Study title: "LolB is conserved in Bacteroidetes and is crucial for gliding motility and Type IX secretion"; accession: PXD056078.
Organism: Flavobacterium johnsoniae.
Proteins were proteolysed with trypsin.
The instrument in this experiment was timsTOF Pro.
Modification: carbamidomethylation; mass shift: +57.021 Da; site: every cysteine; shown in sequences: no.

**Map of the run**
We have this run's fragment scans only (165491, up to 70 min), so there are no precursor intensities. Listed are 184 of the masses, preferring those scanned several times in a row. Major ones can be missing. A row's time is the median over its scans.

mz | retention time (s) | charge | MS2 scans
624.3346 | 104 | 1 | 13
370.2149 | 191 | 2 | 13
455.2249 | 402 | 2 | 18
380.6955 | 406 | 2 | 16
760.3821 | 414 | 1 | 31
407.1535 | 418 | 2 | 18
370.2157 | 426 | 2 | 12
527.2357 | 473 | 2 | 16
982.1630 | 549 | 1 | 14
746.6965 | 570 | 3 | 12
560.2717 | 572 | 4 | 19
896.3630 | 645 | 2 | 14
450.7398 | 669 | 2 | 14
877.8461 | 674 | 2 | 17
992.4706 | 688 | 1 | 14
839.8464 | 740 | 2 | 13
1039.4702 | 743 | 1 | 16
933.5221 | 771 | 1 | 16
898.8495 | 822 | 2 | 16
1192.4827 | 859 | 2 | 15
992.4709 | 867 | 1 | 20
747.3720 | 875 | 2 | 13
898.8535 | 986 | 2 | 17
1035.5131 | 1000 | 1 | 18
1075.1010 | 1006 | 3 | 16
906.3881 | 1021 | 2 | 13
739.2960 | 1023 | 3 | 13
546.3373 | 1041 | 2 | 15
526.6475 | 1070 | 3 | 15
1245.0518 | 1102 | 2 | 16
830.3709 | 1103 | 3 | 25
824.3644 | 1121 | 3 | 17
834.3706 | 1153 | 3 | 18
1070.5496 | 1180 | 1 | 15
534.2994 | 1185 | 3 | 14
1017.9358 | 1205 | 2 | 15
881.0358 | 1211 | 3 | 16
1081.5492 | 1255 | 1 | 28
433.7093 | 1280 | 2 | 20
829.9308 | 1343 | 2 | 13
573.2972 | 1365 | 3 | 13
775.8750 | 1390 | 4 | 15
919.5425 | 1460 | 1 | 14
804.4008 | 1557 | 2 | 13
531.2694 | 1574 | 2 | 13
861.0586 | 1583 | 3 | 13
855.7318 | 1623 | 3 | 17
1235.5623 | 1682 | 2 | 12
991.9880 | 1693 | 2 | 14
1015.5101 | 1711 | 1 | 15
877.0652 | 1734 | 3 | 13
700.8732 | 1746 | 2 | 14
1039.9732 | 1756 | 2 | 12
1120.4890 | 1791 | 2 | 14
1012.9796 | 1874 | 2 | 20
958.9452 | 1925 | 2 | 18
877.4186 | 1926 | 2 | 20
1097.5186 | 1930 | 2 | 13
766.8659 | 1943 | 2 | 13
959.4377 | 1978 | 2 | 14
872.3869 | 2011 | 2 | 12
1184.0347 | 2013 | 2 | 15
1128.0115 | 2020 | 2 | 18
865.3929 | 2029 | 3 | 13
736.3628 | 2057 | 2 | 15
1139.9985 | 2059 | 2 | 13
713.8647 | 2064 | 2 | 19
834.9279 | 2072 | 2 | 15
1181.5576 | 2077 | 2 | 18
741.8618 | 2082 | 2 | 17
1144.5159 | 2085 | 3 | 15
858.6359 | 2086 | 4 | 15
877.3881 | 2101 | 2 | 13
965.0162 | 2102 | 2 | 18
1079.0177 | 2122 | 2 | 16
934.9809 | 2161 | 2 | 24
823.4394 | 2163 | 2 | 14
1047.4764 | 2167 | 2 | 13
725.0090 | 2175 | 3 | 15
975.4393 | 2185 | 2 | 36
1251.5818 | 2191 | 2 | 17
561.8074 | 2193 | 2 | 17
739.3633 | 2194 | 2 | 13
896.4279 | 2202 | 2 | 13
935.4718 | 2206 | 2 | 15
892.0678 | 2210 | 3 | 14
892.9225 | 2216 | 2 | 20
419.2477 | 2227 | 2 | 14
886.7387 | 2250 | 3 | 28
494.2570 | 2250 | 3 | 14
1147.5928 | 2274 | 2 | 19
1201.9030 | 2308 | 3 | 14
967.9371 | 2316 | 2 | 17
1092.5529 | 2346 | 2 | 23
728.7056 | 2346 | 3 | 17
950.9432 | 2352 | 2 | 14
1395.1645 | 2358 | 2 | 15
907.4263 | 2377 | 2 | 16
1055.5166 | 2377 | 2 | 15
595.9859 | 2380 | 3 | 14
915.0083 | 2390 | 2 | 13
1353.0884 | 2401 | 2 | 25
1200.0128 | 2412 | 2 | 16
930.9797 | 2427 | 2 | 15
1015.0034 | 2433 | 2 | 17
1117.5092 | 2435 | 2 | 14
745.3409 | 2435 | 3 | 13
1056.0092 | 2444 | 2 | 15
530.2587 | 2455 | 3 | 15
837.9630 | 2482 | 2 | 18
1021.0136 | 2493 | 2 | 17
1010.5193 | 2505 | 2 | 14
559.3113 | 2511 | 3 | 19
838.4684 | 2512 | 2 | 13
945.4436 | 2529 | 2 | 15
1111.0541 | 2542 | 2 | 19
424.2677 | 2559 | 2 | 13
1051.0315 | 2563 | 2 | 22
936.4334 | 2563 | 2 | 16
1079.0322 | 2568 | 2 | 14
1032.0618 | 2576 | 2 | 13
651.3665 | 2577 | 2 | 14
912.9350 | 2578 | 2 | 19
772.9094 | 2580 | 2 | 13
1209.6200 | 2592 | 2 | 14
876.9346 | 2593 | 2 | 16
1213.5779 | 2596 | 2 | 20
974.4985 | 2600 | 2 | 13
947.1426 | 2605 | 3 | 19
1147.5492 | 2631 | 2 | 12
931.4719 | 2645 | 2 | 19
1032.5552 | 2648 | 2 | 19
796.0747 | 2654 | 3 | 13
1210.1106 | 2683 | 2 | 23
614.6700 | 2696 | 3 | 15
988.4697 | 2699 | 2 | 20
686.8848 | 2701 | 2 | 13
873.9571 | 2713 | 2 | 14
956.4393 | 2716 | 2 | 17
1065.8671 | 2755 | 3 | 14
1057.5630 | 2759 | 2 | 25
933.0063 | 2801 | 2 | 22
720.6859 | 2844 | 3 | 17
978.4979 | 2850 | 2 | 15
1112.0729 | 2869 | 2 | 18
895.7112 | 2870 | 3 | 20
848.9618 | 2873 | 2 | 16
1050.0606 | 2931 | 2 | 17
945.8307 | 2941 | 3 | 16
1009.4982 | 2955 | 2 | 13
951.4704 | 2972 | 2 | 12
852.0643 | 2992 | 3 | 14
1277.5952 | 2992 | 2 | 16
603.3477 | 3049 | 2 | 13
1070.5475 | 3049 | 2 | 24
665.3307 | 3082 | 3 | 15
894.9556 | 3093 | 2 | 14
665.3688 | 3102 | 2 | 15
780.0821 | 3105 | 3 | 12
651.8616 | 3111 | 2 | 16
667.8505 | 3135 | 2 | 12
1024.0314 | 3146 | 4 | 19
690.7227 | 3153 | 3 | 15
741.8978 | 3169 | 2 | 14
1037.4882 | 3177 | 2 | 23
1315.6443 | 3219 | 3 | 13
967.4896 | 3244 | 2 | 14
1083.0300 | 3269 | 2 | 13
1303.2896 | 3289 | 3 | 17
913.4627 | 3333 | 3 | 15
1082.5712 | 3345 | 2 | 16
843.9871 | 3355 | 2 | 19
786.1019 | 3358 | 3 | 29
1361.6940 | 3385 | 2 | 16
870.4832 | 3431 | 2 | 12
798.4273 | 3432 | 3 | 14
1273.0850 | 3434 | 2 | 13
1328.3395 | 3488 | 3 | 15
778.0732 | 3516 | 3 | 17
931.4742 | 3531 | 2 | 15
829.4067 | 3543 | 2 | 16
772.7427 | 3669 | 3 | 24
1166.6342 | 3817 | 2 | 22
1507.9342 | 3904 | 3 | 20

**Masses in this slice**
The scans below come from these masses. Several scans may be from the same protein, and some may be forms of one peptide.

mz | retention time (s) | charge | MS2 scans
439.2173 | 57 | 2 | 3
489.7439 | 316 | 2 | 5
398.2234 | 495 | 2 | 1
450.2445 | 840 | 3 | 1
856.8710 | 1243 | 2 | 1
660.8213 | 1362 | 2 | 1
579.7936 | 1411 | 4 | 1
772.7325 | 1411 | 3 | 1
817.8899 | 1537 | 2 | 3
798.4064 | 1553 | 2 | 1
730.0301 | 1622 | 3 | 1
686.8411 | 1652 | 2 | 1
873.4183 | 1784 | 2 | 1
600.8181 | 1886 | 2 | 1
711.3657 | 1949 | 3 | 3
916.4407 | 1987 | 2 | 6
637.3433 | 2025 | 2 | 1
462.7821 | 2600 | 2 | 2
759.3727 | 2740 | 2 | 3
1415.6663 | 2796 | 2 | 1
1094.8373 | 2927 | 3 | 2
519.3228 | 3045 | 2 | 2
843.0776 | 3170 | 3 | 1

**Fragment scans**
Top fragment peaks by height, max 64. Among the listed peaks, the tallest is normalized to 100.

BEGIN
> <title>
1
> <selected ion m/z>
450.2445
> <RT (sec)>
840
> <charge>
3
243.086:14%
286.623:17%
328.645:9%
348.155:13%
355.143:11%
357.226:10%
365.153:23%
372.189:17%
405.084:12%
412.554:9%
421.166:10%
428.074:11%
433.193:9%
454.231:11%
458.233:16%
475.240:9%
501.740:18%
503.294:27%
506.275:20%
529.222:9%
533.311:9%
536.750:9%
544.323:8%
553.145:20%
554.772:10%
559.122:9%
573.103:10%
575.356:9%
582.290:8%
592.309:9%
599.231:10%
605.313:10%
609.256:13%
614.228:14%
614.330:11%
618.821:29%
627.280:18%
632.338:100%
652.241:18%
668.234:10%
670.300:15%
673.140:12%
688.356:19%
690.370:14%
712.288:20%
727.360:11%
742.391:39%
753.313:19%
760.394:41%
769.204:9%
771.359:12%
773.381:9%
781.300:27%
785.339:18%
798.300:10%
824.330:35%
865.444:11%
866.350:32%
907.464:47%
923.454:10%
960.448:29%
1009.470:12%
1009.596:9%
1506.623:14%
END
Top hit: no reliable match

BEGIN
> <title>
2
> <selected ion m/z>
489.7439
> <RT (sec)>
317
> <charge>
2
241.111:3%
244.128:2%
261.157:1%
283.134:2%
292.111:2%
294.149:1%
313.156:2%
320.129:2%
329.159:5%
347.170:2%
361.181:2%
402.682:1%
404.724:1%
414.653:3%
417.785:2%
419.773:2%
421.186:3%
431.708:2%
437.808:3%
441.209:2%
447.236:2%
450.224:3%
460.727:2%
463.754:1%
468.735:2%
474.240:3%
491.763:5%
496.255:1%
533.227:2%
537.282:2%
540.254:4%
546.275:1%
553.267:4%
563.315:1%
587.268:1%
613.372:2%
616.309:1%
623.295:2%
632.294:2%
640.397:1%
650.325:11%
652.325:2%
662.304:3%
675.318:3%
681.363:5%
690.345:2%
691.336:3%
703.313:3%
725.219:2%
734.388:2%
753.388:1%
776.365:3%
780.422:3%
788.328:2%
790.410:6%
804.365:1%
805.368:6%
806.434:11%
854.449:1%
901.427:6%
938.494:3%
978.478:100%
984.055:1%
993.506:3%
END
Top hit: unassigned

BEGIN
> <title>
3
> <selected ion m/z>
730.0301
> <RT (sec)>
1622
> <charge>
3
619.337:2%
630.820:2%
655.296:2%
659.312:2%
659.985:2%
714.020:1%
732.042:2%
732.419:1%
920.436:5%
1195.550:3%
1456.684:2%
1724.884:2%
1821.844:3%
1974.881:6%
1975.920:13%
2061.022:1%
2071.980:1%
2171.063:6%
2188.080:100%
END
Top hit: VIHNSYNTHENFITLNSGK
P(correct): 90%
Ions assigned:
* 2188.080 = precursor+
* 1975.920 = y(17)+
* 1195.550 = b(10)+
* 1821.844 = y(16)-NH3+
* 659.312 = y(17)+++
* 655.296 = b(11)++
* 619.337 = y(6)+
* 2071.980 = y(18)-NH3+
* 732.419 = y(7)+

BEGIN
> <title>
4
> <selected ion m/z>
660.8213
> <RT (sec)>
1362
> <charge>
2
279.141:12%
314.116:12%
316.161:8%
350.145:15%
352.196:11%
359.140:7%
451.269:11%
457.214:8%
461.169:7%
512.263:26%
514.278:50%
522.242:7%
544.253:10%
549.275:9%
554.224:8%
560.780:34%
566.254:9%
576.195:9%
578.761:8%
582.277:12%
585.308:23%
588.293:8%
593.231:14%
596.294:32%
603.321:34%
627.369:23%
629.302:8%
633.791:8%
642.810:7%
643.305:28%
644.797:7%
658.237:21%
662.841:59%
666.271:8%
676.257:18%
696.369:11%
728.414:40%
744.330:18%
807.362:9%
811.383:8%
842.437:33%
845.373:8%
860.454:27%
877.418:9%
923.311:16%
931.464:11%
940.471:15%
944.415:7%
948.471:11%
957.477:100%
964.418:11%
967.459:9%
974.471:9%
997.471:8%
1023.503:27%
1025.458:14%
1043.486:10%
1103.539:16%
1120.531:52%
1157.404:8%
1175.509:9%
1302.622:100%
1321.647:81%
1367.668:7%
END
Top hit: EAYDNTIHVMK
P(correct): 99%
Ions assigned:
* 957.477 = y(8)+
* 1120.531 = y(9)+
* 514.278 = y(4)+
* 728.414 = y(6)+
* 560.780 = y(9)++
* 596.294 = y(10)++
* 627.369 = y(5)+
* 676.257 = b(6)-H2O+
* 1103.539 = y(9)-NH3+
* 940.471 = y(8)-NH3+
* 593.231 = b(5)+
* 1025.458 = b(9)-H2O+
* 352.196 = int TIH
* 451.269 = int TIHV
* 1043.486 = b(9)+
* 807.362 = b(7)+
* 576.195 = b(5)-NH3+
* 578.761 = b(10)-H2O++
* 944.415 = b(8)+
* 461.169 = b(4)-H2O+
* 522.242 = b(9)++

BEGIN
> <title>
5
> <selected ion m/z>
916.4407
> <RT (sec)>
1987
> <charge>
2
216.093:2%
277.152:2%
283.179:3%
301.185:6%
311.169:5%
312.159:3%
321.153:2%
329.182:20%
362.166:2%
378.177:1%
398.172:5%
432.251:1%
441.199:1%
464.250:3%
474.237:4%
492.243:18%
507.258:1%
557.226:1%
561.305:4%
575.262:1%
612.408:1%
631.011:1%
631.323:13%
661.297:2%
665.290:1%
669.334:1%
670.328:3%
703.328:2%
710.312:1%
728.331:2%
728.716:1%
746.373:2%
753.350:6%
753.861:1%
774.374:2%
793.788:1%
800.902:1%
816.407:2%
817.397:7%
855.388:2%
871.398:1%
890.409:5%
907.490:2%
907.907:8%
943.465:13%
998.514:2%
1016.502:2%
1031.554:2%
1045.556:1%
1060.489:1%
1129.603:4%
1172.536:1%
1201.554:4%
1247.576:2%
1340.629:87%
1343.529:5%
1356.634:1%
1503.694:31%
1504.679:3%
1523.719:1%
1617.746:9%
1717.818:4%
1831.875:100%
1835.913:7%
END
Top hit: NTLYPANDPTNPDLMR
P(correct): 90%
Ions assigned:
* 1831.875 = precursor+
* 1340.629 = y(12)+
* 1503.694 = y(13)+
* 329.182 = b(3)+
* 492.243 = b(4)+
* 631.323 = y(5)+
* 943.465 = y(8)+
* 301.185 = a(3)+
* 311.169 = b(3)-H2O+
* 1717.818 = y(15)+
* 1201.554 = b(11)+
* 474.237 = b(4)-H2O+
* 464.250 = a(4)+
* 312.159 = b(3)-NH3+
* 277.152 = int LY
* 774.374 = b(7)+
* 728.331 = y(6)-NH3+
* 1172.536 = y(10)+
* 871.398 = b(8)-H2O+

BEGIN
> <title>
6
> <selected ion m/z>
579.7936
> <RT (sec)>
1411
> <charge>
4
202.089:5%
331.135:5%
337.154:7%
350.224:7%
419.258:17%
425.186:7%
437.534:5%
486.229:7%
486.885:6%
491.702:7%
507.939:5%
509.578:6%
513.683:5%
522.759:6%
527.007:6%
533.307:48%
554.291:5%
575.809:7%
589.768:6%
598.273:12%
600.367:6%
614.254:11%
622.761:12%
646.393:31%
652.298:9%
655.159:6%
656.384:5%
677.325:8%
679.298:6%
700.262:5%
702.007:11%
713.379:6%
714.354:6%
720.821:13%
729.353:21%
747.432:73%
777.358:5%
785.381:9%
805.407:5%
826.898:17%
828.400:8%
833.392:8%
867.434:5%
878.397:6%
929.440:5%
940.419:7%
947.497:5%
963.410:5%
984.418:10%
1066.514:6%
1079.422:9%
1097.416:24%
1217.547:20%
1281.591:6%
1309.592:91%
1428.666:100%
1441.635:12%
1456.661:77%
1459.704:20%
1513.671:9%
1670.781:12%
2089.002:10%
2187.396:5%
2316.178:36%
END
Top hit: VIHNSYNTHENFITLNSGKK
P(correct): 90%
Ions assigned:
* 1428.666 = a(12)+
* 1309.592 = b(11)+
* 1456.661 = b(12)+
* 747.432 = y(7)+
* 533.307 = y(5)+
* 2316.178 = precursor+
* 646.393 = y(6)+
* 419.258 = y(4)+
* 826.898 = b(14)-H2O++
* 598.273 = b(10)++
* 1670.781 = b(14)+
* 702.007 = y(18)+++
* 785.381 = b(13)++
* 828.400 = b(7)+
* 350.224 = b(3)+
* 486.229 = b(12)+++
* 1281.591 = a(11)+
* 589.768 = b(10)-NH3++
* 1066.514 = b(9)+
* 714.354 = b(6)+
* 929.440 = b(8)+

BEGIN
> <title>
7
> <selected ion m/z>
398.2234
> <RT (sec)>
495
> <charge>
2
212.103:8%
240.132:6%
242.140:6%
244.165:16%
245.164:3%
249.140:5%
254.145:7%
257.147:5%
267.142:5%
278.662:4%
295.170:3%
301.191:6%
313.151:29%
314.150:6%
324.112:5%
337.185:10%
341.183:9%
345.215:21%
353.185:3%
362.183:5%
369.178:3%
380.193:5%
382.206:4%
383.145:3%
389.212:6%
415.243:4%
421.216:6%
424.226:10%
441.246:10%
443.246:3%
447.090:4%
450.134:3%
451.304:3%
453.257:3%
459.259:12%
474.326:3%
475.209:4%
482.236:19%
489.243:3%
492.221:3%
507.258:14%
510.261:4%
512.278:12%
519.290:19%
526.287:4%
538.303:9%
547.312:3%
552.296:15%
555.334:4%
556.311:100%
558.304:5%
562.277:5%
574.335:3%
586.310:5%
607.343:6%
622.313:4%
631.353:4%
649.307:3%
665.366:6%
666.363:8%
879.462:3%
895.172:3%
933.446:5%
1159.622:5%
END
Top hit: [-17.0265]-QKPNTPK
P(correct): 95%
Ions assigned:
* 556.311 = y(5)+
* 313.151 = int PNT
* 345.215 = y(3)+
* 244.165 = y(2)+
* 459.259 = y(4)+
* 337.185 = b(3)+
* 441.246 = y(4)-H2O+
* 538.303 = y(5)-H2O+
* 389.212 = precursor-H2O++
* 240.132 = b(2)+
* 278.662 = y(5)++

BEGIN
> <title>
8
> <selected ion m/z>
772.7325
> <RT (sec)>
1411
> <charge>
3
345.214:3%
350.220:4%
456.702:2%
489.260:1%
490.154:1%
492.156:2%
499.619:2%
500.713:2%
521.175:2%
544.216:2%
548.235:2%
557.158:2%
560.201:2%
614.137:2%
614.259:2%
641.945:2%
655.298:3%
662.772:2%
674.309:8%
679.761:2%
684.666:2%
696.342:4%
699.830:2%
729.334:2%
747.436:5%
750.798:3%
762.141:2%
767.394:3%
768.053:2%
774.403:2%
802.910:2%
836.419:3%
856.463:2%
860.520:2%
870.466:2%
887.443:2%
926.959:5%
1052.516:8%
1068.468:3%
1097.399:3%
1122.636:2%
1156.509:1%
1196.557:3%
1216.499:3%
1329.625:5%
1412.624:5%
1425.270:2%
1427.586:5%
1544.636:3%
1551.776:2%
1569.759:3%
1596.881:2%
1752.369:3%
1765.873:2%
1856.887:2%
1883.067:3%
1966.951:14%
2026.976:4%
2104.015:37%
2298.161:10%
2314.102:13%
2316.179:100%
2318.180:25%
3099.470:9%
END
Relative to scan 3, the neutral mass is about 128.11 Da heavier. Recurring here: scan 3's b(11)++. Moved by the same mass: that scan's y(6)+ to 747.436 (y(7)+ here), y(7)+ to 860.520 (y(8)+ here), y(17)+ to 2104.015 (y(18)+ here).
Top hit: VIHNSYNTHENFITLNSGKK
P(correct): 90%
Ions assigned:
* 2316.179 = precursor+
* 2104.015 = y(18)+
* 1966.951 = y(17)+
* 1052.516 = y(18)++
* 926.959 = y(16)++
* 747.436 = y(7)+
* 696.342 = b(6)-H2O+
* 350.220 = b(3)+
* 1569.759 = b(13)+
* 655.298 = b(11)++
* 1765.873 = y(15)+
* 860.520 = y(8)+

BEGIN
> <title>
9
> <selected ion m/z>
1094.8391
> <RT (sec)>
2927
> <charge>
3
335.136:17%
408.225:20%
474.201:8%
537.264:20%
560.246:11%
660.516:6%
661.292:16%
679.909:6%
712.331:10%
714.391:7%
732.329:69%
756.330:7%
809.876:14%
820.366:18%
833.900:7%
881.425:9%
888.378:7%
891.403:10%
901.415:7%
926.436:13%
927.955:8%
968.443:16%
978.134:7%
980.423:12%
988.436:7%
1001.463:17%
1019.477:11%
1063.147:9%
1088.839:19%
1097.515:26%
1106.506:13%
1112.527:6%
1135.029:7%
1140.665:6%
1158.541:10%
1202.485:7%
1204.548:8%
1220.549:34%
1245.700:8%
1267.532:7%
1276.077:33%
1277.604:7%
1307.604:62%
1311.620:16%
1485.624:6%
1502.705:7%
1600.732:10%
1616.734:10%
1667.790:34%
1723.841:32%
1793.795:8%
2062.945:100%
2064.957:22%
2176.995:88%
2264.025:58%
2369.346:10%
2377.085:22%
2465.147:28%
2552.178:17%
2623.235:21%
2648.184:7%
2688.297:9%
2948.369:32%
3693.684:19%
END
Top hit: GYNPQTASSLSNPNAGGPFDPLESNMVEFGGK
P(correct): 99%
Ions assigned:
* 2062.945 = y(20)+
* 2176.995 = y(21)+
* 732.329 = b(7)+
* 1307.604 = y(12)+
* 2264.025 = y(22)+
* 1220.549 = b(12)+
* 1276.077 = y(25)++
* 2948.369 = y(29)+
* 1097.515 = y(10)+
* 2377.085 = y(23)+
* 537.264 = y(5)+
* 408.225 = y(4)+
* 1088.839 = precursor-H2O+++
* 335.136 = b(3)+
* 1001.463 = b(10)-H2O+
* 968.443 = y(9)+
* 661.292 = b(6)+
* 1311.620 = y(26)++
* 926.436 = y(18)++
* 1106.506 = b(11)+
* 1019.477 = b(10)+
* 560.246 = b(5)+
* 1616.734 = b(17)+
* 881.425 = y(8)+
* 474.201 = int NMVE
* 888.378 = b(9)-H2O+
* 833.900 = y(15)++
* 1502.705 = b(15)+

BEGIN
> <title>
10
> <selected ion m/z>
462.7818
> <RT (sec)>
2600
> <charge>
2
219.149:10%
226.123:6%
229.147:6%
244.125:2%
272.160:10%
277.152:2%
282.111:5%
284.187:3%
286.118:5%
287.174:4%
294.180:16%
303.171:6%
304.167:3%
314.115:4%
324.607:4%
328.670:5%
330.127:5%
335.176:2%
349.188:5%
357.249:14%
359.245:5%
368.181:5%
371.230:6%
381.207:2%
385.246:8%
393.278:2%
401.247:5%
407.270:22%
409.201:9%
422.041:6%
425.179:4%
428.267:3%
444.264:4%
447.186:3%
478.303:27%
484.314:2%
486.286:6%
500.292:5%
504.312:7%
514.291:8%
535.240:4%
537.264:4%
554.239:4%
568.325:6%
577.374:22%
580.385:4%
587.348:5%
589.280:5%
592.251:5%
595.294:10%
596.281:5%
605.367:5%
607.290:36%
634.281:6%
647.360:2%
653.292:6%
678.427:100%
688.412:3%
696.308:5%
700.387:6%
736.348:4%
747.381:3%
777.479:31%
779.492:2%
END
Top hit: FVTVALFK
P(correct): 99%
Ions assigned:
* 678.427 = y(6)+
* 777.479 = y(7)+
* 478.303 = y(4)+
* 577.374 = y(5)+
* 407.270 = y(3)+
* 294.180 = y(2)+
* 272.160 = int TVA
* 219.149 = a(2)+
* 385.246 = int TVAL
* 371.230 = int VTVA
* 500.292 = b(5)-H2O+
* 277.152 = y(2)-NH3+

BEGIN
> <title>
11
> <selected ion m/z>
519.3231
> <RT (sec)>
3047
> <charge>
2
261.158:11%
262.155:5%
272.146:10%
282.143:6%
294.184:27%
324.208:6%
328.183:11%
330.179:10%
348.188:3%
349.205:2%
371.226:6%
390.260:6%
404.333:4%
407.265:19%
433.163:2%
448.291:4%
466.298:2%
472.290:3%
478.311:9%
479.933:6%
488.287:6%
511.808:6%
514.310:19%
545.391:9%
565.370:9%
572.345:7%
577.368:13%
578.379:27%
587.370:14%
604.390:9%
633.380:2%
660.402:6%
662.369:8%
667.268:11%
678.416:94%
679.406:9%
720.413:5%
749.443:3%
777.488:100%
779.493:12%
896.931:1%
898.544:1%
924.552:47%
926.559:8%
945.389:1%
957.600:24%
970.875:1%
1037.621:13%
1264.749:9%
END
Compared with scan 10, this peptide measures about 113.08 Da heavier. The peaks in common include scan 10's y(2)+, y(3)+, y(4)+, y(5)+, y(6)+ and y(7)+.
Top hit: LFVTVALFK
P(correct): 99%
Ions assigned:
* 777.488 = y(7)+
* 678.416 = y(6)+
* 924.552 = y(8)+
* 294.184 = y(2)+
* 407.265 = y(3)+
* 577.368 = y(5)+
* 261.158 = b(2)+
* 330.179 = int FVT-H2O
* 478.311 = y(4)+
* 660.402 = y(6)-H2O+
* 371.226 = int VTVA
* 348.188 = int FVT

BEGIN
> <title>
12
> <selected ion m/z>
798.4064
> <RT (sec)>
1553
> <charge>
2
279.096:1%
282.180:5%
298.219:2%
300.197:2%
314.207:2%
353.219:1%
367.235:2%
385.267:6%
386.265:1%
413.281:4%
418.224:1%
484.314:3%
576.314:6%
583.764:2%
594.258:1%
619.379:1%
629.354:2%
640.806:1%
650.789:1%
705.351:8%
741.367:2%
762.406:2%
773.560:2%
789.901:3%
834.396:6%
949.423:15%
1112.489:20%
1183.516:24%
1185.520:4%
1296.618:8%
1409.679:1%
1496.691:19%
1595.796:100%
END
Top hit: VSLIAYDEESGKER
P(correct): 99%
Ions assigned:
* 1595.796 = precursor+
* 1183.516 = y(10)+
* 1112.489 = y(9)+
* 949.423 = y(8)+
* 705.351 = y(6)+
* 1296.618 = y(11)+
* 576.314 = y(5)+
* 834.396 = y(7)+
* 282.180 = b(3)-H2O+
* 413.281 = b(4)+
* 789.901 = precursor-NH3++
* 484.314 = b(5)+
* 314.207 = int SLI
* 300.197 = b(3)+
* 762.406 = b(7)+
* 629.354 = b(6)-H2O+
* 1409.679 = y(12)+
* 279.096 = int YD

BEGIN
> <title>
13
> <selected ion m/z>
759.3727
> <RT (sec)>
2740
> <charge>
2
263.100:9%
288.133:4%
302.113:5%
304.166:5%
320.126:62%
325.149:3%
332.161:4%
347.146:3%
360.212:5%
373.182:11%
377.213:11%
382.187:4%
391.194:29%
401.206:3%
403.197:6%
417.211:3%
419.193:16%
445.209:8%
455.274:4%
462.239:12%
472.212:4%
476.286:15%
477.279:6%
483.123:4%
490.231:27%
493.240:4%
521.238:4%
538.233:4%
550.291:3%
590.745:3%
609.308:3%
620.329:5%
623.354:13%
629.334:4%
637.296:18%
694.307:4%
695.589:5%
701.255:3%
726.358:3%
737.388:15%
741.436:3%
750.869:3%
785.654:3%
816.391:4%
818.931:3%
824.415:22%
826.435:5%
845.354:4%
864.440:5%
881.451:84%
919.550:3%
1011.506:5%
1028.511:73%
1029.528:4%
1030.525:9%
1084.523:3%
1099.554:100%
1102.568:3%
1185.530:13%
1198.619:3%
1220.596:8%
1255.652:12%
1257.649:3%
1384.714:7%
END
Top hit: DFGVAFGSNFVTTR
P(correct): 99%
Ions assigned:
* 1099.554 = y(10)+
* 881.451 = y(8)+
* 1028.511 = y(9)+
* 320.126 = b(3)+
* 490.231 = b(5)+
* 824.415 = y(7)+
* 637.296 = b(6)+
* 419.193 = b(4)+
* 737.388 = y(6)+
* 476.286 = y(4)+
* 623.354 = y(5)+
* 1255.652 = y(12)+
* 377.213 = y(3)+
* 263.100 = b(2)+
* 1384.714 = y(13)-H2O+
* 1011.506 = y(9)-NH3+
* 304.166 = int FGV
* 302.113 = b(3)-H2O+
* 694.307 = b(7)+
* 472.212 = b(5)-H2O+
* 1198.619 = y(11)+
* 750.869 = precursor-NH3++
* 609.308 = a(6)+
* 550.291 = y(10)++

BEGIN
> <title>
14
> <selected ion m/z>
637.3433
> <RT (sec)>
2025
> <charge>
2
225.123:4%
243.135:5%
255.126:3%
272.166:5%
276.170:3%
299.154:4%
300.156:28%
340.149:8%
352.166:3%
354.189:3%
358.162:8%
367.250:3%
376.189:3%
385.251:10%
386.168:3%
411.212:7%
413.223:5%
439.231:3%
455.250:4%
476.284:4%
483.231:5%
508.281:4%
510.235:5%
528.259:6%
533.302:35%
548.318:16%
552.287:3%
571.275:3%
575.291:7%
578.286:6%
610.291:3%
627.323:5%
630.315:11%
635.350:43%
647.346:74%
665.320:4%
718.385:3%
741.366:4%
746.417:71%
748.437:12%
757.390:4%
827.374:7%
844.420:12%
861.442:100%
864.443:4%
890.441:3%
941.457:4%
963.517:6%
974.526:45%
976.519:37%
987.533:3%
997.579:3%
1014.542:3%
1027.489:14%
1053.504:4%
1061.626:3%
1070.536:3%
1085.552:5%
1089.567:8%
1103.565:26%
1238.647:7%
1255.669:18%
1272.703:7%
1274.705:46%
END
Top hit: GIEIDVNGSITR
P(correct): 99%
Ions assigned:
* 861.442 = y(8)+
* 647.346 = y(6)+
* 746.417 = y(7)+
* 974.526 = y(9)+
* 533.302 = y(5)+
* 300.156 = b(3)+
* 1103.565 = y(10)+
* 844.420 = y(8)-NH3+
* 630.315 = y(6)-NH3+
* 358.162 = int EID
* 340.149 = int EID-H2O
* 528.259 = b(5)+
* 243.135 = int IE
* 1085.552 = y(10)-H2O+
* 627.323 = b(6)+
* 225.123 = int IE-H2O
* 741.366 = b(7)+
* 476.284 = y(4)+
* 552.287 = y(10)++
* 276.170 = y(2)+
* 386.168 = int DVNG

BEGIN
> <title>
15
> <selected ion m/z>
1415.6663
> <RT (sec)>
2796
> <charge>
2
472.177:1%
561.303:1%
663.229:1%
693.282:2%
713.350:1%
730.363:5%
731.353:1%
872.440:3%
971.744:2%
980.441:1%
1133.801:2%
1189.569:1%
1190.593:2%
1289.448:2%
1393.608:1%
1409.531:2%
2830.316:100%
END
Top hit: NWSISAAYSYNEAAITESPVDSEIGR
P(correct): 60%
Other contenders: none of these (40%)
Ions assigned:
* 2830.316 = precursor+
* 730.363 = b(7)+
* 872.440 = y(8)+
* 1189.569 = y(11)+
* 561.303 = y(5)+
* 980.441 = b(9)+

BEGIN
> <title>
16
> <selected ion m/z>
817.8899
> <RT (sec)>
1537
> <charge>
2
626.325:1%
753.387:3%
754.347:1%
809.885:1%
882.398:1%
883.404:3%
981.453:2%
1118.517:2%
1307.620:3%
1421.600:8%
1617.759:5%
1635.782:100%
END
Top hit: no reliable match

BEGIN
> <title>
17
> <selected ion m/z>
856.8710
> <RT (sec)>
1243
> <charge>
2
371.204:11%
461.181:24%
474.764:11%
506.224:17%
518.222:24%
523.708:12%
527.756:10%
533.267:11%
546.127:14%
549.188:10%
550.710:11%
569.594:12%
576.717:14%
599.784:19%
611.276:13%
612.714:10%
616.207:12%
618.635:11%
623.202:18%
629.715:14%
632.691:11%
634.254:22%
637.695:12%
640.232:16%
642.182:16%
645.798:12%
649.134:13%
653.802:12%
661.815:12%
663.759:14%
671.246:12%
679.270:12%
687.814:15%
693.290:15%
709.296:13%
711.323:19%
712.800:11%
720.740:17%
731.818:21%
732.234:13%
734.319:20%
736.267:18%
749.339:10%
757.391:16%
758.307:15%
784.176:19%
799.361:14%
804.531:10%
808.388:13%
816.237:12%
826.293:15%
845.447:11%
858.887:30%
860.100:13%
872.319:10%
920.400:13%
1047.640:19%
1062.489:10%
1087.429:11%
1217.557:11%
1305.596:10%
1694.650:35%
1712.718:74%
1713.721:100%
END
Top hit: unidentified

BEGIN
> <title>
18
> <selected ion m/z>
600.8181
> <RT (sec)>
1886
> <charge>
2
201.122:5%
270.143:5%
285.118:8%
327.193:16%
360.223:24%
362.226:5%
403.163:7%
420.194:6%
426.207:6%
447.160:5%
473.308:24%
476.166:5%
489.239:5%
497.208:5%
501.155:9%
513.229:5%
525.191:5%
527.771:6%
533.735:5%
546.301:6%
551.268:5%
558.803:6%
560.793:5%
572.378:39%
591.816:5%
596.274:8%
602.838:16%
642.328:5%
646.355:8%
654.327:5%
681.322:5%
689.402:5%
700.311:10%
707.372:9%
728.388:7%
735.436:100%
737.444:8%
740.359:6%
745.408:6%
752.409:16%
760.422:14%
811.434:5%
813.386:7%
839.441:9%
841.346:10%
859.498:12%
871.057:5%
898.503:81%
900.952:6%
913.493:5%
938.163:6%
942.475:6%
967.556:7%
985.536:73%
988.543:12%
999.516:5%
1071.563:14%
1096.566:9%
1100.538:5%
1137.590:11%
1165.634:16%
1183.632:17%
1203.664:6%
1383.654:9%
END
Top hit: NTSYYVINVK
P(correct): 99%
Ions assigned:
* 735.436 = y(6)+
* 898.503 = y(7)+
* 985.536 = y(8)+
* 572.378 = y(5)+
* 473.308 = y(4)+
* 360.223 = y(3)+
* 285.118 = b(3)-H2O+
* 591.816 = precursor-H2O++

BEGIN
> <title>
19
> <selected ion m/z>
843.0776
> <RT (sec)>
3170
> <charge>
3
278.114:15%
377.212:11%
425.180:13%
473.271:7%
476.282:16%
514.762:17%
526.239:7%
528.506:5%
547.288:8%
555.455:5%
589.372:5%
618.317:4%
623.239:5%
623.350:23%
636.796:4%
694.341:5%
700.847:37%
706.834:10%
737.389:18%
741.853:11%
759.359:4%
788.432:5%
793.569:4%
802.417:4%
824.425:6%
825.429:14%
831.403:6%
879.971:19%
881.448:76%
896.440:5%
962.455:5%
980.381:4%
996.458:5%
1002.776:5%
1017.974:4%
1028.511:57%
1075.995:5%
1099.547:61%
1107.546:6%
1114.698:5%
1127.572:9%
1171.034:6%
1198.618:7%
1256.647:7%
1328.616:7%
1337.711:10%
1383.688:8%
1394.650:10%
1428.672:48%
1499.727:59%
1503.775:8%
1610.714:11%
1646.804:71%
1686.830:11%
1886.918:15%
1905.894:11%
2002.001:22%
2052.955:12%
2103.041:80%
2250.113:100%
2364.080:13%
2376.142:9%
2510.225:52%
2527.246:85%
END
Against scan 13, this peptide measures about 1009.48 Da heavier. Shared peaks include scan 13's y(4)+, y(5)+, y(6)+, y(7)+, y(8)+, y(9)+, y(10)+ and y(11)+. Moved by the same mass: that scan's b(4)+ to 1428.672 (b(13)+ here), b(5)+ to 1499.727 (b(14)+ here), b(6)+ to 1646.804 (b(15)+ here).
Top hit: YNFTDGALKDFGVAFGSNFVTTR
P(correct): 99%
Ions assigned:
* 2250.113 = y(21)+
* 2103.041 = y(20)+
* 881.448 = y(8)+
* 1646.804 = b(15)+
* 1099.547 = y(10)+
* 1499.727 = b(14)+
* 1028.511 = y(9)+
* 1428.672 = b(13)+
* 623.350 = y(5)+
* 2002.001 = y(19)+
* 879.971 = y(16)++
* 737.389 = y(6)+
* 514.762 = y(9)++
* 476.282 = y(4)+
* 278.114 = b(2)+
* 425.180 = b(3)+
* 377.212 = y(3)+
* 741.853 = b(14)-NH3++
* 1198.618 = y(11)+
* 824.425 = y(7)+
* 1075.995 = b(20)++
* 623.239 = b(5)-H2O+
* 759.359 = y(14)++
* 636.796 = b(11)++
* 1017.974 = b(19)-NH3++

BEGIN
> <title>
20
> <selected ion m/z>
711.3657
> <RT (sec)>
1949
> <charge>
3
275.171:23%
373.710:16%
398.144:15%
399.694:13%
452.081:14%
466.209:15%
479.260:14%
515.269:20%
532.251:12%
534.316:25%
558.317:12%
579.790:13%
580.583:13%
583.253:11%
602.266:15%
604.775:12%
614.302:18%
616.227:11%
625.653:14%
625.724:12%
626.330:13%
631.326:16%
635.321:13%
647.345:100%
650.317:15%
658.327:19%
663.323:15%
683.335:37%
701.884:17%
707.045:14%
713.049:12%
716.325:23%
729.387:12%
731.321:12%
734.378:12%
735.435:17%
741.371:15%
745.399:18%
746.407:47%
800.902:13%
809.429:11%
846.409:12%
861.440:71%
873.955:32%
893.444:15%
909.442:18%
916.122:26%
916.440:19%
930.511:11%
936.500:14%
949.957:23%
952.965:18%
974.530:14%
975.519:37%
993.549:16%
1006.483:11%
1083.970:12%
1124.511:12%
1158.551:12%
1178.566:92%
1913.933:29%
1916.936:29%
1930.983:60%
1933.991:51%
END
Relative to scan 14, this peptide measures about 858.40 Da heavier. Shared peaks include that scan's y(6)+, y(7)+, y(8)+ and y(9)+. Shifted by that mass: scan 14's b(3)+ to 1158.551 (b(11)+ here).
Top hit: SIGQEESKGIEIDVNGSITR
P(correct): 90%
Ions assigned:
* 647.345 = y(6)+
* 861.440 = y(8)+
* 746.407 = y(7)+
* 873.955 = y(16)++
* 1913.933 = y(18)-H2O+
* 515.269 = b(10)++
* 916.440 = b(9)+
* 373.710 = y(7)++
* 479.260 = y(9)-NH3++
* 974.530 = y(9)+
* 625.653 = y(17)+++
* 579.790 = b(11)++
* 800.902 = y(15)-NH3++
* 734.378 = b(14)-H2O++
* 729.387 = y(7)-NH3+
* 731.321 = b(7)+
* 1158.551 = b(11)+
* 809.429 = y(15)++

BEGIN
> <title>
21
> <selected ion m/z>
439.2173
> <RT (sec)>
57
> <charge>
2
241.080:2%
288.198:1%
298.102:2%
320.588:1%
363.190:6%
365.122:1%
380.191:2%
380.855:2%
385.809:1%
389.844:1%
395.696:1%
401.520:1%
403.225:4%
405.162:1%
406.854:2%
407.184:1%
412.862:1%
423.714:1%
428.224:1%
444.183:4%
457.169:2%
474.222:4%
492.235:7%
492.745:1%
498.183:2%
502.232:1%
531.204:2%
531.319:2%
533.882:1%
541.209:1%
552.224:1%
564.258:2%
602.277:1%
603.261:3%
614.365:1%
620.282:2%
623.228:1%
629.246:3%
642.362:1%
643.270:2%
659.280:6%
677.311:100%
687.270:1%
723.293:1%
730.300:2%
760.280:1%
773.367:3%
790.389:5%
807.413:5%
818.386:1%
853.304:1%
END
Top hit: SIGQEESK
P(correct): 99%
Ions assigned:
* 677.311 = y(6)+
* 492.235 = y(4)+
* 363.190 = y(3)+
* 790.389 = y(7)+
* 474.222 = y(4)-H2O+
* 603.261 = y(5)-NH3+
* 773.367 = y(7)-NH3+
* 620.282 = y(5)+
* 602.277 = y(5)-H2O+
* 395.696 = y(7)++

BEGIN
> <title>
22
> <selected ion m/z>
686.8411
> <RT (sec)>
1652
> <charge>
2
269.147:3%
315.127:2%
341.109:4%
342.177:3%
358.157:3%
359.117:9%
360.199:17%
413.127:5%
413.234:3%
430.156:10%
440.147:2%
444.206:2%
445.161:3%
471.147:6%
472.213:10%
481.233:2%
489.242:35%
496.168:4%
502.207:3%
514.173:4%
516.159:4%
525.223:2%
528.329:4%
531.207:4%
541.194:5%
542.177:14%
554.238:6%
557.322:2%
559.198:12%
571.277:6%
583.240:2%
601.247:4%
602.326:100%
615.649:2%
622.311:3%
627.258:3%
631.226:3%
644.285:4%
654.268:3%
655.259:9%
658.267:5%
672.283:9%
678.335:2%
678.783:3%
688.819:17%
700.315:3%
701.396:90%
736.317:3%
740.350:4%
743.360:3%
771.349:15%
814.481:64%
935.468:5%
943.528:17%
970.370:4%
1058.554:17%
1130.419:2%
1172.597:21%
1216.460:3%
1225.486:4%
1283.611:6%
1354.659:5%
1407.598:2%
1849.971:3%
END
Top hit: AENDELVLENAR
P(correct): 99%
Ions assigned:
* 602.326 = y(5)+
* 701.396 = y(6)+
* 814.481 = y(7)+
* 489.242 = y(4)+
* 1172.597 = y(10)+
* 1058.554 = y(9)+
* 943.528 = y(8)+
* 360.199 = y(3)+
* 771.349 = b(7)+
* 542.177 = b(5)-NH3+
* 559.198 = b(5)+
* 472.213 = y(4)-NH3+
* 430.156 = b(4)+
* 672.283 = b(6)+
* 359.117 = int END
* 655.259 = b(6)-NH3+
* 1283.611 = y(11)-H2O+
* 413.127 = b(4)-NH3+
* 541.194 = b(5)-H2O+
* 531.207 = a(5)+
* 644.285 = a(6)+
* 341.109 = int END-H2O
* 654.268 = b(6)-H2O+
* 743.360 = a(7)+
* 315.127 = b(3)+
* 678.335 = precursor-NH3++

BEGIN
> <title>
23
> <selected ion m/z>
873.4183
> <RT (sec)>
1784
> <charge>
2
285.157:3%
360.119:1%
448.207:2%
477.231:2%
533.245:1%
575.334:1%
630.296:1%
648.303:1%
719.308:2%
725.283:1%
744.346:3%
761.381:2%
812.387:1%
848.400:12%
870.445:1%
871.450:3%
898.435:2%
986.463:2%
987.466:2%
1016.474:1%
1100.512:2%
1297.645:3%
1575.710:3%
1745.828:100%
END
Top hit: VANYAEIHPFENADR
P(correct): 90%
Ions assigned:
* 1745.828 = precursor+
* 848.400 = y(7)+
* 1575.710 = y(13)+
* 285.157 = b(3)+
* 744.346 = b(7)-NH3+
* 761.381 = b(7)+
* 898.435 = b(8)+
* 648.303 = b(6)+
* 630.296 = b(6)-H2O+
* 870.445 = a(8)+

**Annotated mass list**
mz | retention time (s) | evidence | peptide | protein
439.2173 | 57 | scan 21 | SIGQEESK | TonB-dependent siderophore receptor (A5FCM0)
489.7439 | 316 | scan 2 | unlabelled | -
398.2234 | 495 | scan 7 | [-17.0265]-QKPNTPK | TonB-dependent siderophore receptor (A5FCM0)
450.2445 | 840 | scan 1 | unlabelled | -
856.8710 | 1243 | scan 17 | unlabelled | -
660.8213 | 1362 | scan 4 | EAYDNTIHVMK | DUF4494 domain-containing protein (A0A1M5FMG6)
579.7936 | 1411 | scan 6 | VIHNSYNTHENFITLNSGKK | Cell shape-determining protein MreC (A0A1M5GN29)
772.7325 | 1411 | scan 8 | VIHNSYNTHENFITLNSGKK | Cell shape-determining protein MreC (A0A1M5GN29)
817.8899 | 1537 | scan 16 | unlabelled | -
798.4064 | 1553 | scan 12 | VSLIAYDEESGKER | DUF4494 domain-containing protein (A0A1M5FMG6)
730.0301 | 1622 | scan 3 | VIHNSYNTHENFITLNSGK | Cell shape-determining protein MreC (A0A1M5GN29)
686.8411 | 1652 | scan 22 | AENDELVLENAR | Cell shape-determining protein MreC (A0A1M5GN29)
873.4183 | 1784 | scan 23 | VANYAEIHPFENADR | DUF4494 domain-containing protein (A0A1M5FMG6)
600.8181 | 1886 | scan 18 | NTSYYVINVK | Cell shape-determining protein MreC (A0A1M5GN29)
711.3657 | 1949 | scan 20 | SIGQEESKGIEIDVNGSITR | TonB-dependent siderophore receptor (A5FCM0)
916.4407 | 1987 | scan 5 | NTLYPANDPTNPDLMR | TonB-dependent siderophore receptor (A5FCM0)
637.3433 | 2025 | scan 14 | GIEIDVNGSITR | TonB-dependent siderophore receptor (A5FCM0)
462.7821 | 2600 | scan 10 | FVTVALFK | TonB-dependent siderophore receptor (A5FCM0)
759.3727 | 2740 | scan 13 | DFGVAFGSNFVTTR | TonB-dependent siderophore receptor (A5FCM0)
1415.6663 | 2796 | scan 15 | NWSISAAYSYNEAAITESPVDSEIGR (uncertain) | TonB-dependent siderophore receptor (A5FCM0), if the peptide is right
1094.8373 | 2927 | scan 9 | GYNPQTASSLSNPNAGGPFDPLESNMVEFGGK | TonB-dependent siderophore receptor (A5FCM0)
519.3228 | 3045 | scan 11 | LFVTVALFK | TonB-dependent siderophore receptor (A5FCM0)
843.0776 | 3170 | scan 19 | YNFTDGALKDFGVAFGSNFVTTR | TonB-dependent siderophore receptor (A5FCM0)

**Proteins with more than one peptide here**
- Scans 3, 6, 8, 18 and 22: 4 peptides of Cell shape-determining protein MreC (SAMN05444388_101485, A0A1M5GN29). These scans cover residues 65-76, 109-128 and 233-242 of its 276 residues.
- Scans 4, 12 and 23: 3 peptides of DUF4494 domain-containing protein (SAMN05444388_10114, A0A1M5FMG6). These scans cover residues 61-75, 81-94 and 109-119 of its 182 residues.
- Scans 5, 7, 9, 10, 11, 13, 14, 19, 20 and 21: 10 peptides of TonB-dependent siderophore receptor (Fjoh_4039, A5FCM0). These scans cover residues 596-627, 635-643, 648-683, 710-716 and 725-747 of its 814 residues. Scan 15 may belong here too.